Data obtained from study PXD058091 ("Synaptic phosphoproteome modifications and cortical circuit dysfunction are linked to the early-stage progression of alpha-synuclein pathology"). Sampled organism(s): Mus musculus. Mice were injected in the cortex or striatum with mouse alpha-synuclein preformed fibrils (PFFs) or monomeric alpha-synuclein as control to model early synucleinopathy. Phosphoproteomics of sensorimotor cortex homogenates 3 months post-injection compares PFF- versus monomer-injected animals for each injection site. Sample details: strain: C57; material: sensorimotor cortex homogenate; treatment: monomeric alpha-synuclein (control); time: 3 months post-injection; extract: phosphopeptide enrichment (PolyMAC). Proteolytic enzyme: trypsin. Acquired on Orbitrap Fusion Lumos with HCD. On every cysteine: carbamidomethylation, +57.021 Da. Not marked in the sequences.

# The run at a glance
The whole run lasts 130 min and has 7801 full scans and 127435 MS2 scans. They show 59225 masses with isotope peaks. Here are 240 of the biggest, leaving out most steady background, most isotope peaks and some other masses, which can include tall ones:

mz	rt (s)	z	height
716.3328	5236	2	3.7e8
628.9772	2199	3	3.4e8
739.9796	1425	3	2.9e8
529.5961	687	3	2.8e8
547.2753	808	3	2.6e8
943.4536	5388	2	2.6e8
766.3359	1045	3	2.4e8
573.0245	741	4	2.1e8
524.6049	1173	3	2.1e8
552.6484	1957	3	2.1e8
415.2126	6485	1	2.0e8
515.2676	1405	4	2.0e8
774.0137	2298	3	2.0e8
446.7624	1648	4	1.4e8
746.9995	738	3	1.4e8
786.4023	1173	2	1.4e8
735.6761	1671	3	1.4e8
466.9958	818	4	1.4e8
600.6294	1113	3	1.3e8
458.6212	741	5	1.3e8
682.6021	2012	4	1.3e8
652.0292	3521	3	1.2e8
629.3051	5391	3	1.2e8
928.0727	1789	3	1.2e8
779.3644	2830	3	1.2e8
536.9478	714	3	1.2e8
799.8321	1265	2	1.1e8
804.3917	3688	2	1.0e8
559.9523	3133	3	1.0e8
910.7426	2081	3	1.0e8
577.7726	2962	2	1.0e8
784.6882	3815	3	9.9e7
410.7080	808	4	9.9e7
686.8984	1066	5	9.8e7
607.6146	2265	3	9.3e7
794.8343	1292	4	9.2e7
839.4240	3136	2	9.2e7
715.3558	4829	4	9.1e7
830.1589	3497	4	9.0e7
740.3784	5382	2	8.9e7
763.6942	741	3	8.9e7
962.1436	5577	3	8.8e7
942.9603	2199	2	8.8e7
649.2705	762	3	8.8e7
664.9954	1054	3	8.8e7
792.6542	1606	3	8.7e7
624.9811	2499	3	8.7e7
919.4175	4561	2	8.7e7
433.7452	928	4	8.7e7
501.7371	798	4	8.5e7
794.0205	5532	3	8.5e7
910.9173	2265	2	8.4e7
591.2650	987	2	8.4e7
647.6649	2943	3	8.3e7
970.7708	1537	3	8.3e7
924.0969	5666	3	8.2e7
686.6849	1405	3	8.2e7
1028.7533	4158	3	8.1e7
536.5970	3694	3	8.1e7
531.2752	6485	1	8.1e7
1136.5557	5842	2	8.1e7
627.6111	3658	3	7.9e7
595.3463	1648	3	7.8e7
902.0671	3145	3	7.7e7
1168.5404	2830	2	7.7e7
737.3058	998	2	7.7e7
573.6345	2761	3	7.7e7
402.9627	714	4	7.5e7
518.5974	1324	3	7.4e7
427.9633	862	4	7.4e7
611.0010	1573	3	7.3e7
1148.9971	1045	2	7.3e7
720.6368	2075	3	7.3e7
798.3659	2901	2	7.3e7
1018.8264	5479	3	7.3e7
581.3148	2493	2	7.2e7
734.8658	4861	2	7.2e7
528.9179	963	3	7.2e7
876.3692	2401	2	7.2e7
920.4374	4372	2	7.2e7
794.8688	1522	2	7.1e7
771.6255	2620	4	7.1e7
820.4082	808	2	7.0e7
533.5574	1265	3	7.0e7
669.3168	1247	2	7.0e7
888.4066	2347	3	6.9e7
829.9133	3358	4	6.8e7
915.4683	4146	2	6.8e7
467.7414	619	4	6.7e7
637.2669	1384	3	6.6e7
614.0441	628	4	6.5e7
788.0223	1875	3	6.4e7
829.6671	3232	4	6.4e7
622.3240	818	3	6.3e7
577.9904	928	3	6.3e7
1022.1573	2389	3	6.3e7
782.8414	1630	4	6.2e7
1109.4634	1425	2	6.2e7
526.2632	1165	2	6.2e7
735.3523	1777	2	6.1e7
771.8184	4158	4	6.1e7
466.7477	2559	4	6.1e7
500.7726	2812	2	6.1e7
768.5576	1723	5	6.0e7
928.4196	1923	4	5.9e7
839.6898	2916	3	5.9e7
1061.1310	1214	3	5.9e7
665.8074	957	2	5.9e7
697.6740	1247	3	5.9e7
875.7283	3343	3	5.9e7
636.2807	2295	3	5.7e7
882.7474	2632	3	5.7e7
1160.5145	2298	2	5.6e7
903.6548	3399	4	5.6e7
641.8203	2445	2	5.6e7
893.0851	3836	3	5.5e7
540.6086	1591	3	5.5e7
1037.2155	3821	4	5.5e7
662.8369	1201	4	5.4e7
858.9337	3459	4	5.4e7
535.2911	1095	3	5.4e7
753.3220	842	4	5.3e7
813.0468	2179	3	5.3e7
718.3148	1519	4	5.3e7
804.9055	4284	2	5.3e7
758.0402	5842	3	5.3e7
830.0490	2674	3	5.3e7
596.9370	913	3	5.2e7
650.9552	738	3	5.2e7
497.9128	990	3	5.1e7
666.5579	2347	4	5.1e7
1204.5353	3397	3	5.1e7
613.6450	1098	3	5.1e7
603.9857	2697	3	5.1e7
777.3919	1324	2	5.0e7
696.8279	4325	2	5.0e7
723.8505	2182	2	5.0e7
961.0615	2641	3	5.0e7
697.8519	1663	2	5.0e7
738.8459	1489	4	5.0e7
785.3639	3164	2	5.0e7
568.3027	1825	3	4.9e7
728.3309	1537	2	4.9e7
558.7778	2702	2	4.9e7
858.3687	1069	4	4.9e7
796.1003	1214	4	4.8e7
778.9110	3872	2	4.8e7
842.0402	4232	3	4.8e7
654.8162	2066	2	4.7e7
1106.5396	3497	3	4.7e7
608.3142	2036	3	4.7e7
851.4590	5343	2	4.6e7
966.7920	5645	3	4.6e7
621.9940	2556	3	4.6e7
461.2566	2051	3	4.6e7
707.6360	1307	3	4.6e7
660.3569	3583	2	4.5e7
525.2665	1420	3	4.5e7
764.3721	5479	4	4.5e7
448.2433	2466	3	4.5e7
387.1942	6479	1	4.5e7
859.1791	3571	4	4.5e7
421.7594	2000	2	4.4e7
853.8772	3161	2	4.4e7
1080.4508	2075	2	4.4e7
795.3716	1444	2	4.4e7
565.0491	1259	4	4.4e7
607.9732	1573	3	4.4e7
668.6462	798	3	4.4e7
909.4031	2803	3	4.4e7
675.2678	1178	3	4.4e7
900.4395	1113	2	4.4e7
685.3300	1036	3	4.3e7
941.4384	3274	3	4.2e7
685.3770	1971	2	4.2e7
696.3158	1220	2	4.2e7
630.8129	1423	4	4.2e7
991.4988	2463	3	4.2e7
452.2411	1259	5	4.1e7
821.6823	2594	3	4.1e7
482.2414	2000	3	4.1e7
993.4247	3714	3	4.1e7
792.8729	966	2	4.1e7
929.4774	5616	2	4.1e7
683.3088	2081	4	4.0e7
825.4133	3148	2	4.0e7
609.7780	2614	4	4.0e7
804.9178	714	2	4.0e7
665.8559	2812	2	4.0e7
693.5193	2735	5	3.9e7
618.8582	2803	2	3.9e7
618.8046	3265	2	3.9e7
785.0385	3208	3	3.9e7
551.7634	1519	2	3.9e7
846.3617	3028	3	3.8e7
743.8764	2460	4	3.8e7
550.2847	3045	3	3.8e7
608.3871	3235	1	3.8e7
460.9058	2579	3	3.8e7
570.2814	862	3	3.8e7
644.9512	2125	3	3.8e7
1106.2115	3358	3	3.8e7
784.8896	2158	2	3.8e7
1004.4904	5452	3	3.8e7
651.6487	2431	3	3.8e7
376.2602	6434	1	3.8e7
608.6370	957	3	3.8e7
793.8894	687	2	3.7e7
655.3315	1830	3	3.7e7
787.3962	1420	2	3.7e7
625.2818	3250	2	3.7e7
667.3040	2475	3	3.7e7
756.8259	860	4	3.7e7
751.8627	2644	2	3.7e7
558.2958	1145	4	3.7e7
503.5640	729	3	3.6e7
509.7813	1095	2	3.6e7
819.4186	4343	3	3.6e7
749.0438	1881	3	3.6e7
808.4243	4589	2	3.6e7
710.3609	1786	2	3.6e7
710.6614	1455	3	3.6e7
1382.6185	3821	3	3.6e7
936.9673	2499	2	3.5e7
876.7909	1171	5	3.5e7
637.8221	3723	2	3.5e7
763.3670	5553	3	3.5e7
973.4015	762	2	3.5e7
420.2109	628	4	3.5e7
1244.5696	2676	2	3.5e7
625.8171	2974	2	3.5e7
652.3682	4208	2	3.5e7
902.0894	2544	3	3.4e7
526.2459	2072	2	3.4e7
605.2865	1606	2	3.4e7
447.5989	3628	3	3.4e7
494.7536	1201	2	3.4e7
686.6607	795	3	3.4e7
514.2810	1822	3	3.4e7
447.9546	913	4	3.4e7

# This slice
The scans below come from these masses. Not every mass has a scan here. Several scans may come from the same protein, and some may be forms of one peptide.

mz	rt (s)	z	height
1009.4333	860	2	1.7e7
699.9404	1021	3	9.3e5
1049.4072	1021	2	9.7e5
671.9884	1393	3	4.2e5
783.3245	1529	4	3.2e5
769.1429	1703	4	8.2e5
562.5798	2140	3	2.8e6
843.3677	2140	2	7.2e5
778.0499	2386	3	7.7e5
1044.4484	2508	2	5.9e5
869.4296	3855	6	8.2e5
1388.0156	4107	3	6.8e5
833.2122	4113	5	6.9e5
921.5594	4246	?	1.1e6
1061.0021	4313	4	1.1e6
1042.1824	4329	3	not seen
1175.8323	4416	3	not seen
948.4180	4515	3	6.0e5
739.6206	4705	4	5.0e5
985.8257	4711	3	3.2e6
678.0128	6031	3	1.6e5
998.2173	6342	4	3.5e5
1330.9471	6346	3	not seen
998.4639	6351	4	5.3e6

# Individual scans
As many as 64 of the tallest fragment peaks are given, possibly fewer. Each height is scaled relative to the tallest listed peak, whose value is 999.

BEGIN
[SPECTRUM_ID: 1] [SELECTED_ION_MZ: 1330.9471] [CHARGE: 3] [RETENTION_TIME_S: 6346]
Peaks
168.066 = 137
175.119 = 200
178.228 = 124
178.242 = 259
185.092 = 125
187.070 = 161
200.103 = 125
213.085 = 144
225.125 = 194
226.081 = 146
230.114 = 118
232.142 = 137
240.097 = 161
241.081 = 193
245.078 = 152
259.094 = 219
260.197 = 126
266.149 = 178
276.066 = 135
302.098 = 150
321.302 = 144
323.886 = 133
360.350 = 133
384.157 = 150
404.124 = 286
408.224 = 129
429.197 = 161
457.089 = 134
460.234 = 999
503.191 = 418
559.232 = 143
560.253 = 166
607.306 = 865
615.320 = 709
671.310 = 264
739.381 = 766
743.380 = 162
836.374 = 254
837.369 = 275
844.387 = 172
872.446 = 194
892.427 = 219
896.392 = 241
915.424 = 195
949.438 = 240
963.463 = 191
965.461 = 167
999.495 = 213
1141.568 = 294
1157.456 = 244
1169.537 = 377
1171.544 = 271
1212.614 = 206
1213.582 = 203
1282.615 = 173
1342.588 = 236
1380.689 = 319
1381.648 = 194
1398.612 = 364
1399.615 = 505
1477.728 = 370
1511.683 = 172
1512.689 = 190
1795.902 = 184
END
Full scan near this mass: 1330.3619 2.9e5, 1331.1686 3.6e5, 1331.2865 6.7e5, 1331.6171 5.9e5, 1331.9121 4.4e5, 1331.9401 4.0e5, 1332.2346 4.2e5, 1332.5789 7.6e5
Peptide candidates:
* DCAGVILYAAECATQVALDGIQCLGGN[Deamidated]GYINDFPMGR 0.85
Peak labels: 175.119 [y(1)] | 232.142 [y(2)] | 460.234 [y(4)] | 607.306 [y(5)] | 836.374 [y(7)] | 949.438 [y(8)] | 1169.537 [y(10)] | 671.310 [y(12)++] | 1398.612 [y(13)] | 1511.683 [y(14)] | 276.066 [b(2)] | 404.124 [b(4)] | 503.191 [b(5)] | 892.427 [b(8)] | 963.463 [b(9)] | 1399.615 [y(13) M+1] | 1512.689 [y(14) M+1]

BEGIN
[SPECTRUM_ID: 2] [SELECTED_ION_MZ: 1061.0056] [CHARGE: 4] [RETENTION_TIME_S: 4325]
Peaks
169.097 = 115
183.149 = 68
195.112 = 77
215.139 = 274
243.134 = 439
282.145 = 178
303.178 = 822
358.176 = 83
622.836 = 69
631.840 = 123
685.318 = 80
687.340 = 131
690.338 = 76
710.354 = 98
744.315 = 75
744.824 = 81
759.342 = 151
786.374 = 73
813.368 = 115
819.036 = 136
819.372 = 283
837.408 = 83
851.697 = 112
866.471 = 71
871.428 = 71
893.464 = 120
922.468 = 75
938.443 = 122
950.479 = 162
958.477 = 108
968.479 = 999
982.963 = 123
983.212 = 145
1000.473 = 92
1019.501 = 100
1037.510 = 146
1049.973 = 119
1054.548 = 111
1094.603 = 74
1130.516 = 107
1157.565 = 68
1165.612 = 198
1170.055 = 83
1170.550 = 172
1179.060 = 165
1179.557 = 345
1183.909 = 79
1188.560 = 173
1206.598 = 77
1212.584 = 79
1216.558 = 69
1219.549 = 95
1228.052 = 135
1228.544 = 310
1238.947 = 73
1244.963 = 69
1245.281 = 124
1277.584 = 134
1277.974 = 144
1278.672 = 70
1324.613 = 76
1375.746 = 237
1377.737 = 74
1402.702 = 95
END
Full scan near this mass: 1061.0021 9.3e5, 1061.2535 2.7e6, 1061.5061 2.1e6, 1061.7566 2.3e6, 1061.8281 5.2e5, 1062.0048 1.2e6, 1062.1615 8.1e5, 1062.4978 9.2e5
Peptide candidates:
* LEAPPSPSLGSGLGSKPLPPYPTEPSS[Phospho]PERS[Phospho]PPSPATDQR 0.30
* LEAPPSPSLGSGLGSKPLPPYPT[Phospho]EPSSPERS[Phospho]PPSPATDQR 0.10
* LEAPPSPSLGSGLGSKPLPPYPTEPS[Phospho]SPERS[Phospho]PPSPATDQR 0.10
* LEAPPSPSLGSGLGSKPLPPY[Phospho]PTEPSSPERS[Phospho]PPSPATDQR 0.05
The peaks do not settle the modification site.
Peak labels (first sequence): 303.178 [y(2)] | 687.340 [y(6)] | 871.428 [y(8)] | 968.479 [y(9)] | 759.342 [y(13)++] | 851.697 [y(22)+++] | 1277.584 [y(36)+++] | 1000.473 [y(38)++++] | 243.134 [b(2)] | 950.479 [y(9)-H2O] | 1037.510 [y(10)-H3PO4] | 710.354 [y(13)-H3PO4++] | 1228.052 [y(22)-H3PO4++] | 215.139 [a(2)] | 282.145 [int PPS] | 358.176 [int PPY] | 685.318 [int PPYPTE] | 1228.544 [y(22)-H3PO4++ M+1]

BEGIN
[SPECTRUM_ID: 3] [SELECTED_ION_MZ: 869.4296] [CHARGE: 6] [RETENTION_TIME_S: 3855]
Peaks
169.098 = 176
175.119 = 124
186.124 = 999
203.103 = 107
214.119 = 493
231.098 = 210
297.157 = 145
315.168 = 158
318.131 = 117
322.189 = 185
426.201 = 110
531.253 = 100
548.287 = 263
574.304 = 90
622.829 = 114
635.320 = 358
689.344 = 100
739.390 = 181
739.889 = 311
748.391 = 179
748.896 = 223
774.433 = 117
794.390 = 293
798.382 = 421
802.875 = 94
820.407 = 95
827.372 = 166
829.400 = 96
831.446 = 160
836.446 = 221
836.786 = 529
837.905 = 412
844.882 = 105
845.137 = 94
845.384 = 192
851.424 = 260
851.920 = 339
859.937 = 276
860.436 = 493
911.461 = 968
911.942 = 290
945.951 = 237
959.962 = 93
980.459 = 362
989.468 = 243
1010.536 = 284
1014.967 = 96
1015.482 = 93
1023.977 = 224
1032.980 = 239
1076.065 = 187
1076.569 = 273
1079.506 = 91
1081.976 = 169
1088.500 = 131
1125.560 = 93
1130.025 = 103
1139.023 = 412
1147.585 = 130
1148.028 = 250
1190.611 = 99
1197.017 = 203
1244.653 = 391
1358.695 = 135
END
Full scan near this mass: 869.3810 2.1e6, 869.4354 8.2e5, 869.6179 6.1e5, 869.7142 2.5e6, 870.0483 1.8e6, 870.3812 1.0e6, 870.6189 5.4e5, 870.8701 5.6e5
Peptide candidates: no reliable match

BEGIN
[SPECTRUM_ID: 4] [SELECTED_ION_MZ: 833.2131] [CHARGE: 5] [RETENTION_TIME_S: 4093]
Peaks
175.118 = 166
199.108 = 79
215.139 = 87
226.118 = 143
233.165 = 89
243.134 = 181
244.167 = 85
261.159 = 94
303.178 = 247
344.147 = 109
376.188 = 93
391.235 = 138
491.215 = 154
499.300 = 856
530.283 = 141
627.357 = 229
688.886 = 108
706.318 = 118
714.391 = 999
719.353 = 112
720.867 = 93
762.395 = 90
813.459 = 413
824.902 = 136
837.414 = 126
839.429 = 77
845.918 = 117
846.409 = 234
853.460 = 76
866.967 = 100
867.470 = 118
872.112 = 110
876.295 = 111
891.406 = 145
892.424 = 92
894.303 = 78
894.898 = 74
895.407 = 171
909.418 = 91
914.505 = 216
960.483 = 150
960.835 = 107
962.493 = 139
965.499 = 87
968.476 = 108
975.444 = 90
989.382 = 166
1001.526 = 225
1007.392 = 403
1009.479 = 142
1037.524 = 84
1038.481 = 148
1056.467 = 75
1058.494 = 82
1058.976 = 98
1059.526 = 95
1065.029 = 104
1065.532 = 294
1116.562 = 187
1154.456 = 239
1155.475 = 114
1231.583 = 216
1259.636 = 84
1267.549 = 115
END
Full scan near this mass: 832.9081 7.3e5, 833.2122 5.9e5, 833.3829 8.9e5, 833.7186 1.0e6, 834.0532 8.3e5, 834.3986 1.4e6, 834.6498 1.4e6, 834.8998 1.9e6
Peptide candidates:
* LEAPPSPSLGSGLGSKPLPPYPTEPSS[Phospho]PERSPPSPATDQR selected as M+1 0.40
* LEAPPSPSLGSGLGSKPLPPYPTEPS[Phospho]SPERSPPSPATDQR selected as M+1 0.15
The peaks do not settle the modification site.
Peak labels (first sequence): 175.118 [y(1)] | 303.178 [y(2)] | 968.476 [y(9)] | 719.353 [y(13)++] | 894.898 [y(16)++] | 243.134 [b(2)] | 1038.481 [y(10)-NH3] | 845.918 [y(16)-H3PO4++] | 1009.479 [y(19)-H3PO4++] | 215.139 [a(2)] | 895.407 [y(16)++ M+1]

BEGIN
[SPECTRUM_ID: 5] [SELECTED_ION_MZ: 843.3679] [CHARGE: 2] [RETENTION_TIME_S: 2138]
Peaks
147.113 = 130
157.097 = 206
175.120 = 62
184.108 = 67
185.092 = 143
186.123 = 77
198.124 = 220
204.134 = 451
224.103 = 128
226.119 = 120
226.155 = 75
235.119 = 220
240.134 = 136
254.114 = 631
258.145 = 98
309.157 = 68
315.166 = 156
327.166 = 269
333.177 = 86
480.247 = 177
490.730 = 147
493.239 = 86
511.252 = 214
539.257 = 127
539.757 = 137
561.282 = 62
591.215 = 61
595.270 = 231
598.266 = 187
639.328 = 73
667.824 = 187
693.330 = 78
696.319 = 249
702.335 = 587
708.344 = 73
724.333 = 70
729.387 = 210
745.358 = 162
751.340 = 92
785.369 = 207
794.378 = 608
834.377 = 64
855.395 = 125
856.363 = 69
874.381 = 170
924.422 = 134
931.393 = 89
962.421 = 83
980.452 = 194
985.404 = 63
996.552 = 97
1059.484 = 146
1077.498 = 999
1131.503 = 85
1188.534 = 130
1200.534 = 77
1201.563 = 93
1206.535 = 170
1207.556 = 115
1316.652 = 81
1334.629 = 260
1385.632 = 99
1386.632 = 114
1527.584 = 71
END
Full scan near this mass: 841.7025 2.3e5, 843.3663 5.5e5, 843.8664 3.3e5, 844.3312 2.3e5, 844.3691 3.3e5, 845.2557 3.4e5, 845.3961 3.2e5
Peptide candidates:
* SPS[Phospho]KEPHFTDFEGK 0.98
Peak labels: 147.113 [y(1)] | 204.134 [y(2)] | 333.177 [y(3)] | 480.247 [y(4)] | 595.270 [y(5)] | 696.319 [y(6)] | 980.452 [y(8)] | 490.730 [y(8)++] | 1077.498 [y(9)] | 539.257 [y(9)++] | 1206.535 [y(10)] | 1334.629 [y(11)] | 667.824 [y(11)++] | 185.092 [b(2)] | 186.123 [y(2)-H2O] | 315.166 [y(3)-H2O] | 962.421 [y(8)-H2O] | 1059.484 [y(9)-H2O] | 1188.534 [y(10)-H2O] | 702.335 [y(12)-H3PO4++] | 254.114 [b(3)-H3PO4] | 511.252 [b(5)-H3PO4] | 591.215 [b(5)-H2O] | 745.358 [b(7)-H3PO4] | 157.097 [a(2)] | 794.378 [precursor-H3PO4++] | 235.119 [int PH] | 240.134 [int KE-H2O] | 258.145 [int KE] | 598.266 [int PHFTD] | 539.757 [y(9)++ M+1]

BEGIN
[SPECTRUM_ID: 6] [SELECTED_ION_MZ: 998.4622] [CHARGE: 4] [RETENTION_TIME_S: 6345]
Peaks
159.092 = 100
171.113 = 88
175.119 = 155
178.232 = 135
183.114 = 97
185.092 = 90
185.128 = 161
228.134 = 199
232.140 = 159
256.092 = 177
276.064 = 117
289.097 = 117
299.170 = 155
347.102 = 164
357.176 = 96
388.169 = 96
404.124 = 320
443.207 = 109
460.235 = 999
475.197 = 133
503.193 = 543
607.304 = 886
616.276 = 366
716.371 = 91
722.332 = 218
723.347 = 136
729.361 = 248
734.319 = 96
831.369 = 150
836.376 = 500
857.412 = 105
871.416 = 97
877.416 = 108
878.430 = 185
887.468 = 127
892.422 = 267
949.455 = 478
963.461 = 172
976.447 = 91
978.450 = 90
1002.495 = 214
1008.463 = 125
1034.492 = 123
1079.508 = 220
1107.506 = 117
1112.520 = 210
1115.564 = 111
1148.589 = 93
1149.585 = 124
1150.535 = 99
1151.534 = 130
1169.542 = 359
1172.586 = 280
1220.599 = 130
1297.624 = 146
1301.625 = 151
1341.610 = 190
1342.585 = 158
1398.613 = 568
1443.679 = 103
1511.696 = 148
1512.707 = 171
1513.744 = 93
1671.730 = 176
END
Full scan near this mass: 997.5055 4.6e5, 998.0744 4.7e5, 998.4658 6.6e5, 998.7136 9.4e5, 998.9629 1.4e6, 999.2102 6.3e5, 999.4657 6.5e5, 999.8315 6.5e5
Same neutral mass as scan 1, at another charge and at about the same time. The peaks in common include scan 1's y(2), y(4), y(5), y(7), y(8), y(10), y(13) and y(14).
Peptide candidates:
* DCAGVILYAAECATQVALDGIQCLGGN[Deamidated]GYINDFPMGR 0.95
Peak labels: 175.119 [y(1)] | 232.140 [y(2)] | 460.235 [y(4)] | 607.304 [y(5)] | 722.332 [y(6)] | 836.376 [y(7)] | 949.455 [y(8)] | 1112.520 [y(9)] | 1169.542 [y(10)] | 1398.613 [y(13)] | 1511.696 [y(14)] | 1671.730 [y(15)] | 276.064 [b(2)] | 347.102 [b(3)] | 404.124 [b(4)] | 503.193 [b(5)] | 616.276 [b(6)] | 729.361 [b(7)] | 892.422 [b(8)] | 963.461 [b(9)] | 1034.492 [b(10)] | 443.207 [y(4)-NH3] | 1151.534 [y(10)-H2O] | 976.447 [y(18)-H2O++] | 475.197 [a(5)] | 171.113 [int VA] | 185.128 [int AL] | 228.134 [int QV] | 289.097 [int QC] | 299.170 [int QVA] | 357.176 [int ALDG] | 1512.707 [y(14) M+1]

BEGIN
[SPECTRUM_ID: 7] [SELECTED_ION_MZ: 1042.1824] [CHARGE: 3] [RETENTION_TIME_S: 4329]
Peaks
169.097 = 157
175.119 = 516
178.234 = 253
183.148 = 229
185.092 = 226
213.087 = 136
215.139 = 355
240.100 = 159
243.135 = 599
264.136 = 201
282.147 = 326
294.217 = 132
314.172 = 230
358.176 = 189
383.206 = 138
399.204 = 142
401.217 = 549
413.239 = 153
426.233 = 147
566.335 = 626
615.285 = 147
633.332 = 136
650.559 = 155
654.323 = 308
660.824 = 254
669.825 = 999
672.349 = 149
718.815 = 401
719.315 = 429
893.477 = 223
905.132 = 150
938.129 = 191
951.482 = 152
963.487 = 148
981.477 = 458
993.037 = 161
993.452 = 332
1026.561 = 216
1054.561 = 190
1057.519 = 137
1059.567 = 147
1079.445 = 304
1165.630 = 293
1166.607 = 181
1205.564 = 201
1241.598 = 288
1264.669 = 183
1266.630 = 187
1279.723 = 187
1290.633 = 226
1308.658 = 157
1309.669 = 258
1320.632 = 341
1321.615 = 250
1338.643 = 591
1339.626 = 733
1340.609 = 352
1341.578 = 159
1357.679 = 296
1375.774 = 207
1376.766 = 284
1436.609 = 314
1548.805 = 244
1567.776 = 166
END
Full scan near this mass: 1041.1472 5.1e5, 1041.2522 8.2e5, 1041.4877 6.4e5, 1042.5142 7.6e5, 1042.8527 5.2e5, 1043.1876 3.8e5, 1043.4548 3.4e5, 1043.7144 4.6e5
Peptide candidates:
* LEAPPSPSLGSGLGSKPLPPYPTEPSS[Phospho]PER 0.60
* LEAPPSPSLGSGLGSKPLPPYPTEPS[Phospho]SPER 0.25
The peaks do not settle the modification site.
Peak labels (first sequence): 175.119 [y(1)] | 401.217 [y(3)] | 1079.445 [y(9)] | 1436.609 [y(12)] | 718.815 [y(12)++] | 1357.679 [y(26)++] | 243.135 [b(2)] | 314.172 [b(3)] | 893.477 [b(19)++] | 383.206 [y(3)-H2O] | 654.323 [y(6)-H3PO4] | 981.477 [y(9)-H3PO4] | 1241.598 [y(11)-H3PO4] | 1338.643 [y(12)-H3PO4] | 669.825 [y(12)-H3PO4++] | 1308.658 [y(26)-H3PO4++] | 215.139 [a(2)] | 264.136 [int PPS-H2O] | 282.147 [int PPS] | 358.176 [int PPY] | 719.315 [y(12)++ M+1]

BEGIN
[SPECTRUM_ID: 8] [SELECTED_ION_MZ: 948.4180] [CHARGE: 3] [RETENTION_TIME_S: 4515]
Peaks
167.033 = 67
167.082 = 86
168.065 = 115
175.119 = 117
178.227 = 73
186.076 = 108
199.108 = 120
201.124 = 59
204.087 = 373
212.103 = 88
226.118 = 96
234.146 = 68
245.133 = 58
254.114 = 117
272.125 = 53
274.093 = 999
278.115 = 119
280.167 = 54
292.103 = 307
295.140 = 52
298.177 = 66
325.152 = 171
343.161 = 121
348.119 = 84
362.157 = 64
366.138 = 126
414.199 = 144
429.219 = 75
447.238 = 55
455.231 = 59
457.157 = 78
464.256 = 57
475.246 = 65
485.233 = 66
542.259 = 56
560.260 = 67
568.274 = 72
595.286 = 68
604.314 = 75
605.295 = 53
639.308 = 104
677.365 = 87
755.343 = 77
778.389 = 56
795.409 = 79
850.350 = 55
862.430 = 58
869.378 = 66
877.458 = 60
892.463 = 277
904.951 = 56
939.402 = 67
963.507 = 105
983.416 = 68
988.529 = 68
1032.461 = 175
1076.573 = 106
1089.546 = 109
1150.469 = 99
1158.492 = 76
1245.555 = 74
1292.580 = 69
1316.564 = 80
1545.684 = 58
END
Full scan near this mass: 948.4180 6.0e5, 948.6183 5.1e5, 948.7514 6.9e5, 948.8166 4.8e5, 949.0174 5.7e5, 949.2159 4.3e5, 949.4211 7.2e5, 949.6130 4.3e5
Peptide candidates:
* [Acetyl]-AASAAATAAASAATAASAASGS[Phospho]PGSGEGSAGGEK 0.75
* [Acetyl]-AASAAATAAASAATAASAAS[Phospho]GSPGSGEGSAGGEK 0.05
The peaks do not settle the modification site.
Peak labels (first sequence): 605.295 [y(7)] | 1032.461 [y(12)] | 272.125 [b(3)] | 343.161 [b(4)] | 414.199 [b(5)] | 485.233 [b(6)] | 1316.564 [y(16)-H3PO4] | 1545.684 [y(19)-H3PO4] | 167.082 [b(2)-H2O] | 254.114 [b(3)-H2O] | 325.152 [b(4)-H2O] | 568.274 [b(7)-H2O] | 639.308 [b(8)-H2O]

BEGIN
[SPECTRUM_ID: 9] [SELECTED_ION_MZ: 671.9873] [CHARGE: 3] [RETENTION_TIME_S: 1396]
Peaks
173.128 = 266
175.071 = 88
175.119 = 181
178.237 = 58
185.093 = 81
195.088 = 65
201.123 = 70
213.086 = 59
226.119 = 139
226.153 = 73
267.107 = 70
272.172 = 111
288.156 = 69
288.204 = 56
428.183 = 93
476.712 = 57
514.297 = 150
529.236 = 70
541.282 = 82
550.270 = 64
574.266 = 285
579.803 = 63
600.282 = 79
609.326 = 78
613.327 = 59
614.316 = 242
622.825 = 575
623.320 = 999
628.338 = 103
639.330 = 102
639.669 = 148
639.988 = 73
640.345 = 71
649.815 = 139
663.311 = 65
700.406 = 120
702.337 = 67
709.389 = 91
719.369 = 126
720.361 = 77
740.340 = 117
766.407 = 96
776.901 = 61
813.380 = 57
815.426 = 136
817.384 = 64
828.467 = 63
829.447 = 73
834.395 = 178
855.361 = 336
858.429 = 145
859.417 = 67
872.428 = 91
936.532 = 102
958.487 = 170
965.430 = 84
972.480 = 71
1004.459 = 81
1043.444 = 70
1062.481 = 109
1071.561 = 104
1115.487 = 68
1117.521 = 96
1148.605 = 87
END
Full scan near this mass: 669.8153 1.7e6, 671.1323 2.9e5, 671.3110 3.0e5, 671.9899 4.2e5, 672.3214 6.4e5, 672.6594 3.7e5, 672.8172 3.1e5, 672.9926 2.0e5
Peptide candidates:
* TVS[Phospho]DNSLSSSKEGKPELR 0.85
Peak labels: 175.119 [y(1)] | 288.204 [y(2)] | 514.297 [y(4)] | 828.467 [y(7)] | 609.326 [y(11)++] | 709.389 [y(13)++] | 766.407 [y(14)++] | 201.123 [b(2)] | 858.429 [y(16)-H3PO4++] | 855.361 [b(16)-NH3++] | 173.128 [a(2)] | 639.330 [precursor-H3PO4+++] | 288.156 [int SLS] | 639.669 [precursor-H3PO4+++ M+1]

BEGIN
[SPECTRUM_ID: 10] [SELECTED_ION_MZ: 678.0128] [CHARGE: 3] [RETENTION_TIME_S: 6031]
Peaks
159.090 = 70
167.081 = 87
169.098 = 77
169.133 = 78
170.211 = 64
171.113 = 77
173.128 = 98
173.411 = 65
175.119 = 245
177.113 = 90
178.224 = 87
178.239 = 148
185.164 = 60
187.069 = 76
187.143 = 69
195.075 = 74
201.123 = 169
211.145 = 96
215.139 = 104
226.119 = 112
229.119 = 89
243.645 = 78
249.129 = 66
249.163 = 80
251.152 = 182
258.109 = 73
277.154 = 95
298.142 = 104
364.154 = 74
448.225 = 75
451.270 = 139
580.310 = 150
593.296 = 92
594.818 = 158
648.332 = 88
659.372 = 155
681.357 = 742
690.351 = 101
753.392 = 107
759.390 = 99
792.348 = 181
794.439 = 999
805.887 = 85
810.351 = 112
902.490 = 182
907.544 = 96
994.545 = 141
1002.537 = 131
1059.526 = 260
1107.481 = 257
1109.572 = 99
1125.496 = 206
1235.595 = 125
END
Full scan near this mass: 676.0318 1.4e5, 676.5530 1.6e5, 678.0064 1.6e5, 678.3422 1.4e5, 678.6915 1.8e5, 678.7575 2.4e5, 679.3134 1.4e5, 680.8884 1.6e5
Peptide candidates:
* HLPS[Phospho]PPTLDSIITEYLR 0.95
Peak labels: 175.119 [y(1)] | 451.270 [y(3)] | 580.310 [y(4)] | 681.357 [y(5)] | 794.439 [y(6)] | 994.545 [y(8)] | 1109.572 [y(9)] | 251.152 [b(2)] | 258.109 [b(4)++] | 810.351 [b(7)] | 1125.496 [b(10)] | 792.348 [b(7)-H2O] | 1107.481 [b(10)-H2O] | 173.128 [int SI-CO] | 187.143 [int TL-CO] | 201.123 [int SI] | 211.145 [int LP] | 215.139 [int TL] | 229.119 [int LD] | 277.154 [int YL]

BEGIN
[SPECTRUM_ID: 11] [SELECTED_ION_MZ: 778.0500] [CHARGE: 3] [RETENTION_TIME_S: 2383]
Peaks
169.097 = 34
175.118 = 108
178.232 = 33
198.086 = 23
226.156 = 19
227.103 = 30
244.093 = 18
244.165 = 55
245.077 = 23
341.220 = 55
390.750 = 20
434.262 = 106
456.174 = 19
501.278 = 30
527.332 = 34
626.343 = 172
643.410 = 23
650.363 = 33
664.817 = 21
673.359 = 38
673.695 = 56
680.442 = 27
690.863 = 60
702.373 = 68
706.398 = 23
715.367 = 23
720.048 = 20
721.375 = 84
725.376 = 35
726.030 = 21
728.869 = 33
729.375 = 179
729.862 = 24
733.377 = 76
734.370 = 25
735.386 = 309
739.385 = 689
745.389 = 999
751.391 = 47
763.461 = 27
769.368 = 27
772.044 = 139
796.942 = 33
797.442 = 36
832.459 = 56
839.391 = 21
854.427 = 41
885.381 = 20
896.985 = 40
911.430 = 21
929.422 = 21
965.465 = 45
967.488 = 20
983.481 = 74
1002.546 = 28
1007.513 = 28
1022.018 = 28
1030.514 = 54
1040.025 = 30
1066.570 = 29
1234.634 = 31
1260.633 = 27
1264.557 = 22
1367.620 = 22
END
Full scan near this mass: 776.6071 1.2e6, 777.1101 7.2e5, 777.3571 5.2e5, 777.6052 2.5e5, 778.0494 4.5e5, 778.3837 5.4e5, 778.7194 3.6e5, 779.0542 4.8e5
Peptide candidates:
* ES[Phospho]SREALVEPASESPRPALAR 0.50
* ESS[Phospho]REALVEPASESPRPALAR 0.40
The peaks do not settle the modification site.
Peak labels (first sequence): 175.118 [y(1)] | 527.332 [y(5)] | 390.750 [y(7)++] | 434.262 [y(8)++] | 626.343 [y(12)++] | 690.863 [y(13)++] | 796.942 [y(15)++] | 832.459 [y(16)++] | 896.985 [y(17)++] | 763.461 [y(7)-NH3] | 1066.570 [y(10)-NH3] | 854.427 [b(8)-H3PO4] | 983.481 [b(9)-H3PO4] | 1030.514 [b(20)-H3PO4++] | 745.389 [precursor-H3PO4+++] | 772.044 [precursor-H2O+++] | 169.097 [int PA] | 227.103 [int EP] | 797.442 [y(15)++ M+1]

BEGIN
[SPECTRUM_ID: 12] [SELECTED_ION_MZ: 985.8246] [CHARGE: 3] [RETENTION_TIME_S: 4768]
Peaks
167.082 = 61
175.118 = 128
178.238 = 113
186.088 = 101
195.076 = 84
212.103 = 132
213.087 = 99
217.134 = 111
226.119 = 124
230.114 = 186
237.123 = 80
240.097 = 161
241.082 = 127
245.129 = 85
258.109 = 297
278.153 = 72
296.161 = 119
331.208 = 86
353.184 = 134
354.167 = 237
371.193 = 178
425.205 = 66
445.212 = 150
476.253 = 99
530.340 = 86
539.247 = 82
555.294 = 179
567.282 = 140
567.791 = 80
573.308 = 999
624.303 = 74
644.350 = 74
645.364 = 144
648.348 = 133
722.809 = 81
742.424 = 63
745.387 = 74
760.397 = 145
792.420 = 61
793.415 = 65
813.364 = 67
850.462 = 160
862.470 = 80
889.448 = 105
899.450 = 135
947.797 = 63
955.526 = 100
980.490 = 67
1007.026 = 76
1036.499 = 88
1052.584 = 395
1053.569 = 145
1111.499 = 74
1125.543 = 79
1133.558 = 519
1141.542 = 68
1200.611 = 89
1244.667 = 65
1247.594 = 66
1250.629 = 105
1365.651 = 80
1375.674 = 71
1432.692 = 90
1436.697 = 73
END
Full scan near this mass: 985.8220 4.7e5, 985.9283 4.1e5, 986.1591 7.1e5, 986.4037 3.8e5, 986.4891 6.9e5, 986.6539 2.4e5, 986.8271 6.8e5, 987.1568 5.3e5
Peptide candidates:
* QELANSSDVTLPDRPLS[Phospho]PPLTAPPTMK 0.90
Peak labels: 278.153 [y(2)] | 476.253 [y(4)] | 573.308 [y(5)] | 644.350 [y(6)] | 745.387 [y(7)] | 955.526 [y(9)] | 1052.584 [y(10)] | 793.415 [y(14)++] | 899.450 [y(16)++] | 1200.611 [y(22)++] | 258.109 [b(2)] | 371.193 [b(3)] | 555.294 [y(5)-H2O] | 850.462 [y(16)-H3PO4++] | 240.097 [b(2)-H2O] | 241.082 [b(2)-NH3] | 353.184 [b(3)-H2O] | 354.167 [b(3)-NH3] | 425.205 [b(4)-NH3] | 539.247 [b(5)-NH3] | 1141.542 [b(11)-NH3] | 230.114 [a(2)] | 186.088 [int AN] | 213.087 [int PD] | 296.161 [int PPT]

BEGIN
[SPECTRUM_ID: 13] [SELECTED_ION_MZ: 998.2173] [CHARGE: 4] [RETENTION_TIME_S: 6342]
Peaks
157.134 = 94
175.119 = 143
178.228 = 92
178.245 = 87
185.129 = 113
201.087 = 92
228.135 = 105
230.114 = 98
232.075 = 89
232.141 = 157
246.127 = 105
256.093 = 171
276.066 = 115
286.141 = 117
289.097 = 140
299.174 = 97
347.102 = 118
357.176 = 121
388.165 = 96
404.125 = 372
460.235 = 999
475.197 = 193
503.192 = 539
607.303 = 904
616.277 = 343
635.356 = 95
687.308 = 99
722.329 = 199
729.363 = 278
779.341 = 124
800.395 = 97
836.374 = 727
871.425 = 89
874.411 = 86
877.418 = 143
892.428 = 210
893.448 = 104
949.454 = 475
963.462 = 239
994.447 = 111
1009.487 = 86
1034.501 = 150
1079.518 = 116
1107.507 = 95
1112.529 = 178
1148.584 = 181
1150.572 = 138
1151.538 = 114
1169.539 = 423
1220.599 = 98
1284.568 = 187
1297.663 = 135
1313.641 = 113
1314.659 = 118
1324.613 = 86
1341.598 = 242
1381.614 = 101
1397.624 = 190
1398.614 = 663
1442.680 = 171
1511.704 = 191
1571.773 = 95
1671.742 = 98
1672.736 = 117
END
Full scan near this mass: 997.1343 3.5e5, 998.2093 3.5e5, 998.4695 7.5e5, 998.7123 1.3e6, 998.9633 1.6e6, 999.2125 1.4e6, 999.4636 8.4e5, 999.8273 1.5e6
Relative to scan 1, the neutral mass is about 0.98 Da lighter. Shared peaks include scan 1's b(9), y(1), y(2), y(4), y(5), y(7), y(8) and y(10). Moved by the same mass: that scan's y(13) to 1397.624.
Peptide candidates:
* DCAGVILYAAECATQVALDGIQCLGGNGYINDFPMGR 0.99
Peak labels: 175.119 [y(1)] | 232.141 [y(2)] | 460.235 [y(4)] | 607.303 [y(5)] | 722.329 [y(6)] | 836.374 [y(7)] | 949.454 [y(8)] | 1112.529 [y(9)] | 1169.539 [y(10)] | 1397.624 [y(13)] | 276.066 [b(2)] | 347.102 [b(3)] | 404.125 [b(4)] | 503.192 [b(5)] | 616.277 [b(6)] | 729.363 [b(7)] | 892.428 [b(8)] | 963.462 [b(9)] | 1034.501 [b(10)] | 1151.538 [y(10)-H2O] | 874.411 [b(8)-H2O] | 475.197 [a(5)] | 157.134 [int AL-CO] | 185.129 [int AL] | 201.087 [int AE] | 228.135 [int QV] | 230.114 [int TQ] | 232.075 [int CA] | 286.141 [int LDG] | 289.097 [int QC] | 299.174 [int QVA] | 357.176 [int ALDG] | 388.165 [int CAGV]

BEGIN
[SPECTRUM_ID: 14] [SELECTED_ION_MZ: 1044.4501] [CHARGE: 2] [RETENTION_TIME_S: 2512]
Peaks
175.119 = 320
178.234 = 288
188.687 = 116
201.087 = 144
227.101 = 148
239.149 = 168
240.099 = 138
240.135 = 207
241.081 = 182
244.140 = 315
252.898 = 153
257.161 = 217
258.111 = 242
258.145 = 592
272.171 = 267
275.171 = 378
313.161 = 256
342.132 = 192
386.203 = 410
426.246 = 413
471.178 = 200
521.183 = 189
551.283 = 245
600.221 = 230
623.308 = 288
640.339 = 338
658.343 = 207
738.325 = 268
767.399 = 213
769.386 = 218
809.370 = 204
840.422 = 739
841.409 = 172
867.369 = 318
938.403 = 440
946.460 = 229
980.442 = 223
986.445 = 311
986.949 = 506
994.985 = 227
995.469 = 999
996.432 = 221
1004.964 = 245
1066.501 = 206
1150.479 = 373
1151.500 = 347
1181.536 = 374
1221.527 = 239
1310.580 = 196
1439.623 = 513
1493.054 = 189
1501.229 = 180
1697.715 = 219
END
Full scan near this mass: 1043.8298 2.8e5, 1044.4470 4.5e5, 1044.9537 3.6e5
Peptide candidates:
* RSS[Phospho]LVDEAPEDEEFEQK 0.75
* RS[Phospho]SLVDEAPEDEEFEQK 0.20
The peaks do not settle the modification site.
Peak labels (first sequence): 275.171 [y(2)] | 551.283 [y(4)] | 809.370 [y(6)] | 1150.479 [y(9)] | 1221.527 [y(10)] | 244.140 [b(2)] | 738.325 [b(6)] | 867.369 [b(7)] | 938.403 [b(8)] | 257.161 [y(2)-H2O] | 258.145 [y(2)-NH3] | 386.203 [y(3)-H2O] | 313.161 [b(3)-H3PO4] | 426.246 [b(4)-H3PO4] | 640.339 [b(6)-H3PO4] | 769.386 [b(7)-H3PO4] | 840.422 [b(8)-H3PO4] | 1066.501 [b(10)-H3PO4] | 1181.536 [b(11)-H3PO4] | 1310.580 [b(12)-H3PO4] | 1439.623 [b(13)-H3PO4] | 995.469 [precursor-H3PO4++] | 201.087 [int EA] | 227.101 [int PE] | 342.132 [int PED]

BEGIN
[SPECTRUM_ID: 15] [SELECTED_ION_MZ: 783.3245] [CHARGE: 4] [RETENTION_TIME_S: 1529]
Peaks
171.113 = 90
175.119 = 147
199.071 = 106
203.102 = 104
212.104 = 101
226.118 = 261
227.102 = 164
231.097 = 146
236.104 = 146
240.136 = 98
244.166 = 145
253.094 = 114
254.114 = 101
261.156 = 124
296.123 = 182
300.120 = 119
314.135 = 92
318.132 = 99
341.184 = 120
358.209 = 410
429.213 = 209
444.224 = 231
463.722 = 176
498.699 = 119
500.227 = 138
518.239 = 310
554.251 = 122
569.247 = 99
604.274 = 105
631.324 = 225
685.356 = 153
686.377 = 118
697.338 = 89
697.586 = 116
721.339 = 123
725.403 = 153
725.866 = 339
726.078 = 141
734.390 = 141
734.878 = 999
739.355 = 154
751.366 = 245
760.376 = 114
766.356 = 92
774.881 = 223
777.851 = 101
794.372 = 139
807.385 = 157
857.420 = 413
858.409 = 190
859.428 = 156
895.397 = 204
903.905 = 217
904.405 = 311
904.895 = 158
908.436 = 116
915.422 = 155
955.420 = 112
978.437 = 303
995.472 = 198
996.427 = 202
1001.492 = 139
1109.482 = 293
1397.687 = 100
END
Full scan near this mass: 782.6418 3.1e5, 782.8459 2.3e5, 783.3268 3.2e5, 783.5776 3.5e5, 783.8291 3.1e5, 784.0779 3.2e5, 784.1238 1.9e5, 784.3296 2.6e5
Peptide candidates:
* TPDGGHSSQEIKSETSS[Phospho]NPSS[Phospho]PEICPNK 0.35
* TPDGGHSSQEIKSETS[Phospho]SNPSS[Phospho]PEICPNK 0.15
* TPDGGHSSQEIKSETSSNPS[Phospho]S[Phospho]PEICPNK 0.15
* TPDGGHSSQEIKSETS[Phospho]S[Phospho]NPSSPEICPNK 0.05
The peaks do not settle the modification site.
Peak labels (first sequence): 261.156 [y(2)] | 358.209 [y(3)] | 518.239 [y(4)] | 631.324 [y(5)] | 857.420 [y(7)] | 429.213 [y(7)++] | 314.135 [b(3)] | 1109.482 [b(11)] | 777.851 [b(15)++] | 341.184 [y(3)-NH3] | 500.227 [y(4)-H2O] | 463.722 [y(8)-H3PO4++] | 296.123 [b(3)-H2O] | 171.113 [a(2)] | 300.120 [int SET-H2O] | 318.132 [int SET]

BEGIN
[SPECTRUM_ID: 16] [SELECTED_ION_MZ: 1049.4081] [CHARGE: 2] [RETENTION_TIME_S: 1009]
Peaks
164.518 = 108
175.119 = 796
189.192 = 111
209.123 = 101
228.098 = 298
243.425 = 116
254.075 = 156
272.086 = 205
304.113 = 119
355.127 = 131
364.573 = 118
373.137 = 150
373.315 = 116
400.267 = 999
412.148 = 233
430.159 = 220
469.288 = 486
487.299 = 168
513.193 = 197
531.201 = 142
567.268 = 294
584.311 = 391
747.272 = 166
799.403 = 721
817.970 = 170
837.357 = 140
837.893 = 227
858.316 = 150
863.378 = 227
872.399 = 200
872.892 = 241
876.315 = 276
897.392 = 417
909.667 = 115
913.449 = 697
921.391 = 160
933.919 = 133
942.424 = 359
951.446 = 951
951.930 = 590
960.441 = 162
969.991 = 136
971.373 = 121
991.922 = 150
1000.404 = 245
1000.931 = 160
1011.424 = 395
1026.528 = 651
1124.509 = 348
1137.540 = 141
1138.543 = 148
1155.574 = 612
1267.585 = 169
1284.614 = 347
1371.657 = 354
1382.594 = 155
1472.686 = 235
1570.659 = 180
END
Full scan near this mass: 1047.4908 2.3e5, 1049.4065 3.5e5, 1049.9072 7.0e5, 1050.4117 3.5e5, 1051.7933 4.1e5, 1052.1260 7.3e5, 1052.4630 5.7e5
Peptide candidates:
* SAS[Phospho]SDTSEELNSQDS[Phospho]PKR 0.85
* SASS[Phospho]DTSEELNSQDS[Phospho]PKR 0.10
The peaks do not settle the modification site.
Peak labels (first sequence): 175.119 [y(1)] | 400.267 [y(3)] | 567.268 [y(4)] | 1011.424 [y(8)] | 1124.509 [y(9)] | 1382.594 [y(11)] | 469.288 [y(4)-H3PO4] | 584.311 [y(5)-H3PO4] | 799.403 [y(7)-H3PO4] | 913.449 [y(8)-H3PO4] | 1026.528 [y(9)-H3PO4] | 1155.574 [y(10)-H3PO4] | 1284.614 [y(11)-H3PO4] | 1371.657 [y(12)-H3PO4] | 1472.686 [y(13)-H3PO4] | 228.098 [b(3)-H3PO4] | 430.159 [b(5)-H3PO4] | 531.201 [b(6)-H3PO4] | 747.272 [b(8)-H3PO4] | 876.315 [b(9)-H3PO4] | 304.113 [int SDT]

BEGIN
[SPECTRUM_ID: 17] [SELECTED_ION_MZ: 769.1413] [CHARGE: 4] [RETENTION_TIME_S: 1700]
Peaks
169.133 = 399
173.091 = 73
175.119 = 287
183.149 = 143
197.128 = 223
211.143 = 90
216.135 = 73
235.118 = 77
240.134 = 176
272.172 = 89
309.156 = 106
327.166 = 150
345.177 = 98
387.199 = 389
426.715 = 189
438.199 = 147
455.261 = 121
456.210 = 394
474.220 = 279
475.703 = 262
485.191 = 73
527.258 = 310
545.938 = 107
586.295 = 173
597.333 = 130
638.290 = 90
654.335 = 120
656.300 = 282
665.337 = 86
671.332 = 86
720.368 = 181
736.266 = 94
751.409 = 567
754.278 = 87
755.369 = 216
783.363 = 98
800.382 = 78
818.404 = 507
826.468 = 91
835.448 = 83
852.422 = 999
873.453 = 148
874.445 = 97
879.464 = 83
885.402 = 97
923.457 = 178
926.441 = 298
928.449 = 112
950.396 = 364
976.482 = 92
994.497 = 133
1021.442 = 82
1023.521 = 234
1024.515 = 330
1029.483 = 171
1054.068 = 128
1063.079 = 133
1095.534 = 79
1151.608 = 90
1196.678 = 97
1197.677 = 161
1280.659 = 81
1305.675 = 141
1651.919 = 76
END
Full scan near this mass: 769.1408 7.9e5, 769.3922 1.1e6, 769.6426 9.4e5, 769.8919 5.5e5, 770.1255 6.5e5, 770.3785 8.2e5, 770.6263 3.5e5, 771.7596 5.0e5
Peptide candidates:
* ESKEPTQKPSPHPVKPLTAAPVEAS[Phospho]PDR 0.90
Peak labels: 175.119 [y(1)] | 387.199 [y(3)] | 754.278 [y(6)] | 950.396 [y(8)] | 475.703 [y(8)++] | 1021.442 [y(9)] | 345.177 [b(3)] | 173.091 [b(3)++] | 474.220 [b(4)] | 800.382 [b(7)] | 527.258 [y(5)-H3PO4] | 656.300 [y(6)-H3PO4] | 736.266 [y(6)-H2O] | 755.369 [y(7)-H3PO4] | 852.422 [y(8)-H3PO4] | 426.715 [y(8)-H3PO4++] | 923.457 [y(9)-H3PO4] | 994.497 [y(10)-H3PO4] | 1305.675 [y(13)-H3PO4] | 327.166 [b(3)-H2O] | 456.210 [b(4)-H2O] | 1095.534 [b(10)-NH3] | 1054.068 [b(20)-NH3++] | 169.133 [int PV-CO] | 183.149 [int PL-CO] | 197.128 [int PV] | 211.143 [int PL] | 216.135 [int SK] | 235.118 [int PH] | 240.134 [int AAP] | 455.261 [int PTQK]

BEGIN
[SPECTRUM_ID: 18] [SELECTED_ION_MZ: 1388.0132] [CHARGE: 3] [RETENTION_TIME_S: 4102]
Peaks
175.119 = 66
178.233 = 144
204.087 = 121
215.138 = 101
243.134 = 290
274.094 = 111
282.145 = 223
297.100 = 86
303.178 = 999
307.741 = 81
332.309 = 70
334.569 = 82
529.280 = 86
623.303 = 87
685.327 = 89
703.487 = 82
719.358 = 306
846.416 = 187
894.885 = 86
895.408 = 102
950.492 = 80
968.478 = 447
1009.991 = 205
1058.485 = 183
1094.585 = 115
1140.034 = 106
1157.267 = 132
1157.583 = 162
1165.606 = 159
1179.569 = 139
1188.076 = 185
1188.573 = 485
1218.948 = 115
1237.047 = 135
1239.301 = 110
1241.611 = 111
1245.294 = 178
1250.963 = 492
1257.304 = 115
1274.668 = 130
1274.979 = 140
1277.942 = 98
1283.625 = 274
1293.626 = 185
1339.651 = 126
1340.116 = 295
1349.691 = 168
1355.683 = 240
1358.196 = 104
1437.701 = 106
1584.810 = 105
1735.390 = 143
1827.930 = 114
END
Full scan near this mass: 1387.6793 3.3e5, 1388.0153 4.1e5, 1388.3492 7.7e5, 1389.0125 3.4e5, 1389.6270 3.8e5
Peptide candidates:
* LEAPPSPSLGSGLGSKPLPPYPTEPSS[Phospho]PERSPPSPATDQR selected as M+1 0.50
Peak labels: 175.119 [y(1)] | 303.178 [y(2)] | 968.478 [y(9)] | 1437.701 [y(13)] | 719.358 [y(13)++] | 894.885 [y(16)++] | 1058.485 [y(19)++] | 1237.047 [y(22)++] | 243.134 [b(2)] | 1188.076 [y(22)-H3PO4++] | 215.138 [a(2)] | 282.145 [int PPS] | 1188.573 [y(22)-H3PO4++ M+1]

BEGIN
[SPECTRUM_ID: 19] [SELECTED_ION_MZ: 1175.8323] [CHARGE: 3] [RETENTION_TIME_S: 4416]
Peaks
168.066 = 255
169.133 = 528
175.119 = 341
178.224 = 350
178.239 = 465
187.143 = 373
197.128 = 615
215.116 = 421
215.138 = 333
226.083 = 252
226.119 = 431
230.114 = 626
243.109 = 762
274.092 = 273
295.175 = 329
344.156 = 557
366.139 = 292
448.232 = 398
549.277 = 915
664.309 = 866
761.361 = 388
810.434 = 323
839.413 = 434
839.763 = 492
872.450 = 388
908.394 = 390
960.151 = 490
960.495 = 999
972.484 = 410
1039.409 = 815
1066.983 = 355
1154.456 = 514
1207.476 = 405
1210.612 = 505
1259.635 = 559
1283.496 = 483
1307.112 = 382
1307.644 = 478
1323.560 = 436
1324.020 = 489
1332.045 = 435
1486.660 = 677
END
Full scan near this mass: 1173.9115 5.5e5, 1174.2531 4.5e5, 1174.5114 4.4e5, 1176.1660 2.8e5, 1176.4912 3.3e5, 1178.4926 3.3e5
Peptide candidates:
* ITQNPVIN[Deamidated]GNVT[Phospho]LSDGHSNAEEDMEDDTSWR 0.35
* ITQNPVINGNVTLSDGHS[Phospho]NAEEDMEDDTSWR selected as M+1 0.10
* ITQN[Deamidated]PVINGNVT[Phospho]LSDGHSNAEEDMEDDTSWR 0.10
* ITQNPVINGNVTLS[Phospho]DGHSNAEEDMEDDTSWR selected as M+1 0.10
Peak labels (first sequence): 175.119 [y(1)] | 448.232 [y(3)] | 549.277 [y(4)] | 664.309 [y(5)] | 1039.409 [y(8)] | 1154.456 [y(9)] | 1283.496 [y(10)] | 215.138 [b(2)] | 197.128 [b(2)-H2O] | 872.450 [b(17)-H3PO4++] | 187.143 [a(2)] | 344.156 [int TQN]

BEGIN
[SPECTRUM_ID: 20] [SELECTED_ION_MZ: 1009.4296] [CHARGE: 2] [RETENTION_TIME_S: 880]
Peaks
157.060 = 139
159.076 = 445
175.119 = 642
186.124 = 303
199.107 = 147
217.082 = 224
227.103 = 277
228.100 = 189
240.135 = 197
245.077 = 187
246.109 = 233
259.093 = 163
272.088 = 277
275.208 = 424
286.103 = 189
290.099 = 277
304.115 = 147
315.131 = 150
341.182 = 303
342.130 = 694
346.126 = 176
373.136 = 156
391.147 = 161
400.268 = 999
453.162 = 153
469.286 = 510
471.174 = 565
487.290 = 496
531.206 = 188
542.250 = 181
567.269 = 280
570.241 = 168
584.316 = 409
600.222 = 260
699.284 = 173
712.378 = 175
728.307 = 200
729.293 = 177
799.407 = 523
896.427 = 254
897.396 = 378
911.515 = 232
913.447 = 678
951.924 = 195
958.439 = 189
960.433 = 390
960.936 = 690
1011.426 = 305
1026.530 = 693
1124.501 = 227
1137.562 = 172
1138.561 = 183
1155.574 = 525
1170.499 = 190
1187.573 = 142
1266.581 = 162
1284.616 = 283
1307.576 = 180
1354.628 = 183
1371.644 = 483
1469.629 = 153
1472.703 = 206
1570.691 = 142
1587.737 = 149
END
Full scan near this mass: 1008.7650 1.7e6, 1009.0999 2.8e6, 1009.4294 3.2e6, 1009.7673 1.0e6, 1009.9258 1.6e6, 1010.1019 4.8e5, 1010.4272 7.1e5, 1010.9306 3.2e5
Relative to scan 16, this peptide measures about 79.96 Da lighter. The peaks in common include that scan's y(1), y(3), y(4), y(8) and y(9).
Peptide candidates:
* SASSDTSEELNSQDS[Phospho]PKR 0.90
Peak labels: 175.119 [y(1)] | 400.268 [y(3)] | 567.269 [y(4)] | 1011.426 [y(8)] | 1124.501 [y(9)] | 1469.629 [y(12)] | 1570.691 [y(13)] | 159.076 [b(2)] | 246.109 [b(3)] | 469.286 [y(4)-H3PO4] | 584.316 [y(5)-H3PO4] | 712.378 [y(6)-H3PO4] | 799.407 [y(7)-H3PO4] | 913.447 [y(8)-H3PO4] | 1026.530 [y(9)-H3PO4] | 1155.574 [y(10)-H3PO4] | 1284.616 [y(11)-H3PO4] | 1371.644 [y(12)-H3PO4] | 1472.703 [y(13)-H3PO4] | 1587.737 [y(14)-H3PO4] | 228.100 [b(3)-H2O] | 315.131 [b(4)-H2O] | 531.206 [b(6)-H2O] | 960.433 [precursor-H3PO4++] | 217.082 [int DT] | 259.093 [int EE] | 272.088 [int SSD-H2O] | 286.103 [int SDT-H2O] | 290.099 [int SSD] | 304.115 [int SDT] | 346.126 [int SEE] | 391.147 [int SSDT] | 960.936 [precursor-H3PO4++ M+1]

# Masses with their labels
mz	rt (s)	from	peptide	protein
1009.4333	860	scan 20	SASSDTSEELNSQDS[Phospho]PKR	Nherf1
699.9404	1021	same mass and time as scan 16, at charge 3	SAS[Phospho]SDTSEELNSQDS[Phospho]PKR (site uncertain)	Nherf1
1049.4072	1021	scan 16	SAS[Phospho]SDTSEELNSQDS[Phospho]PKR (site uncertain)	Nherf1
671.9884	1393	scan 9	TVS[Phospho]DNSLSSSKEGKPELR	Fnbp1
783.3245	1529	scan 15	TPDGGHSSQEIKSETSS[Phospho]NPSS[Phospho]PEICPNK (only a guess)	Rap1gap2, if the peptide is right
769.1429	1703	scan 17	ESKEPTQKPSPHPVKPLTAAPVEAS[Phospho]PDR	Rab11fip5
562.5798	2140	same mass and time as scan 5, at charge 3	SPS[Phospho]KEPHFTDFEGK	Slc38a3
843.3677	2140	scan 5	SPS[Phospho]KEPHFTDFEGK	Slc38a3
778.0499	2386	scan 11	ES[Phospho]SREALVEPASESPRPALAR (site uncertain)	Nherf1
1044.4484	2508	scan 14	RSS[Phospho]LVDEAPEDEEFEQK (site uncertain)	Pcm1
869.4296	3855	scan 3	not assigned	-
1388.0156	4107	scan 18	LEAPPSPSLGSGLGSKPLPPYPTEPSS[Phospho]PERSPPSPATDQR selected as M+1 (uncertain)	Carmil2, if the peptide is right
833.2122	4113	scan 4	LEAPPSPSLGSGLGSKPLPPYPTEPSS[Phospho]PERSPPSPATDQR selected as M+1 (only a guess)	Carmil2, if the peptide is right
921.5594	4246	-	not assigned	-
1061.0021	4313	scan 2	LEAPPSPSLGSGLGSKPLPPYPTEPSS[Phospho]PERS[Phospho]PPSPATDQR (only a guess)	Carmil2, if the peptide is right
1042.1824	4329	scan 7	LEAPPSPSLGSGLGSKPLPPYPTEPSS[Phospho]PER (site uncertain)	Carmil2
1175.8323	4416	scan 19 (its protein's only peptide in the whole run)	ITQNPVIN[Deamidated]GNVT[Phospho]LSDGHSNAEEDMEDDTSWR (only a guess)	Usp7, if the peptide is right (rests on one peptide)
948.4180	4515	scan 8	[Acetyl]-AASAAATAAASAATAASAASGS[Phospho]PGSGEGSAGGEK (uncertain)	Trim28, if the peptide is right
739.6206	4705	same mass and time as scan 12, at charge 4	QELANSSDVTLPDRPLS[Phospho]PPLTAPPTMK	Rap1gap2
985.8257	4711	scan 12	QELANSSDVTLPDRPLS[Phospho]PPLTAPPTMK	Rap1gap2
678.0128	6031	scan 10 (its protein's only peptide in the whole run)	HLPS[Phospho]PPTLDSIITEYLR	Dcaf1 (rests on one peptide)
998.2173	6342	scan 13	DCAGVILYAAECATQVALDGIQCLGGNGYINDFPMGR	Ivd
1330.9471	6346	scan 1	DCAGVILYAAECATQVALDGIQCLGGN[Deamidated]GYINDFPMGR	Ivd
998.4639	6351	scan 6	DCAGVILYAAECATQVALDGIQCLGGN[Deamidated]GYINDFPMGR	Ivd

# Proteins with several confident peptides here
- Scans 11, 16 and 20: 2 peptides of Na(+)/H(+) exchange regulatory cofactor NHE-RF1 (Nherf1, P70441). These scans cover residues 262-300 of its 355 residues.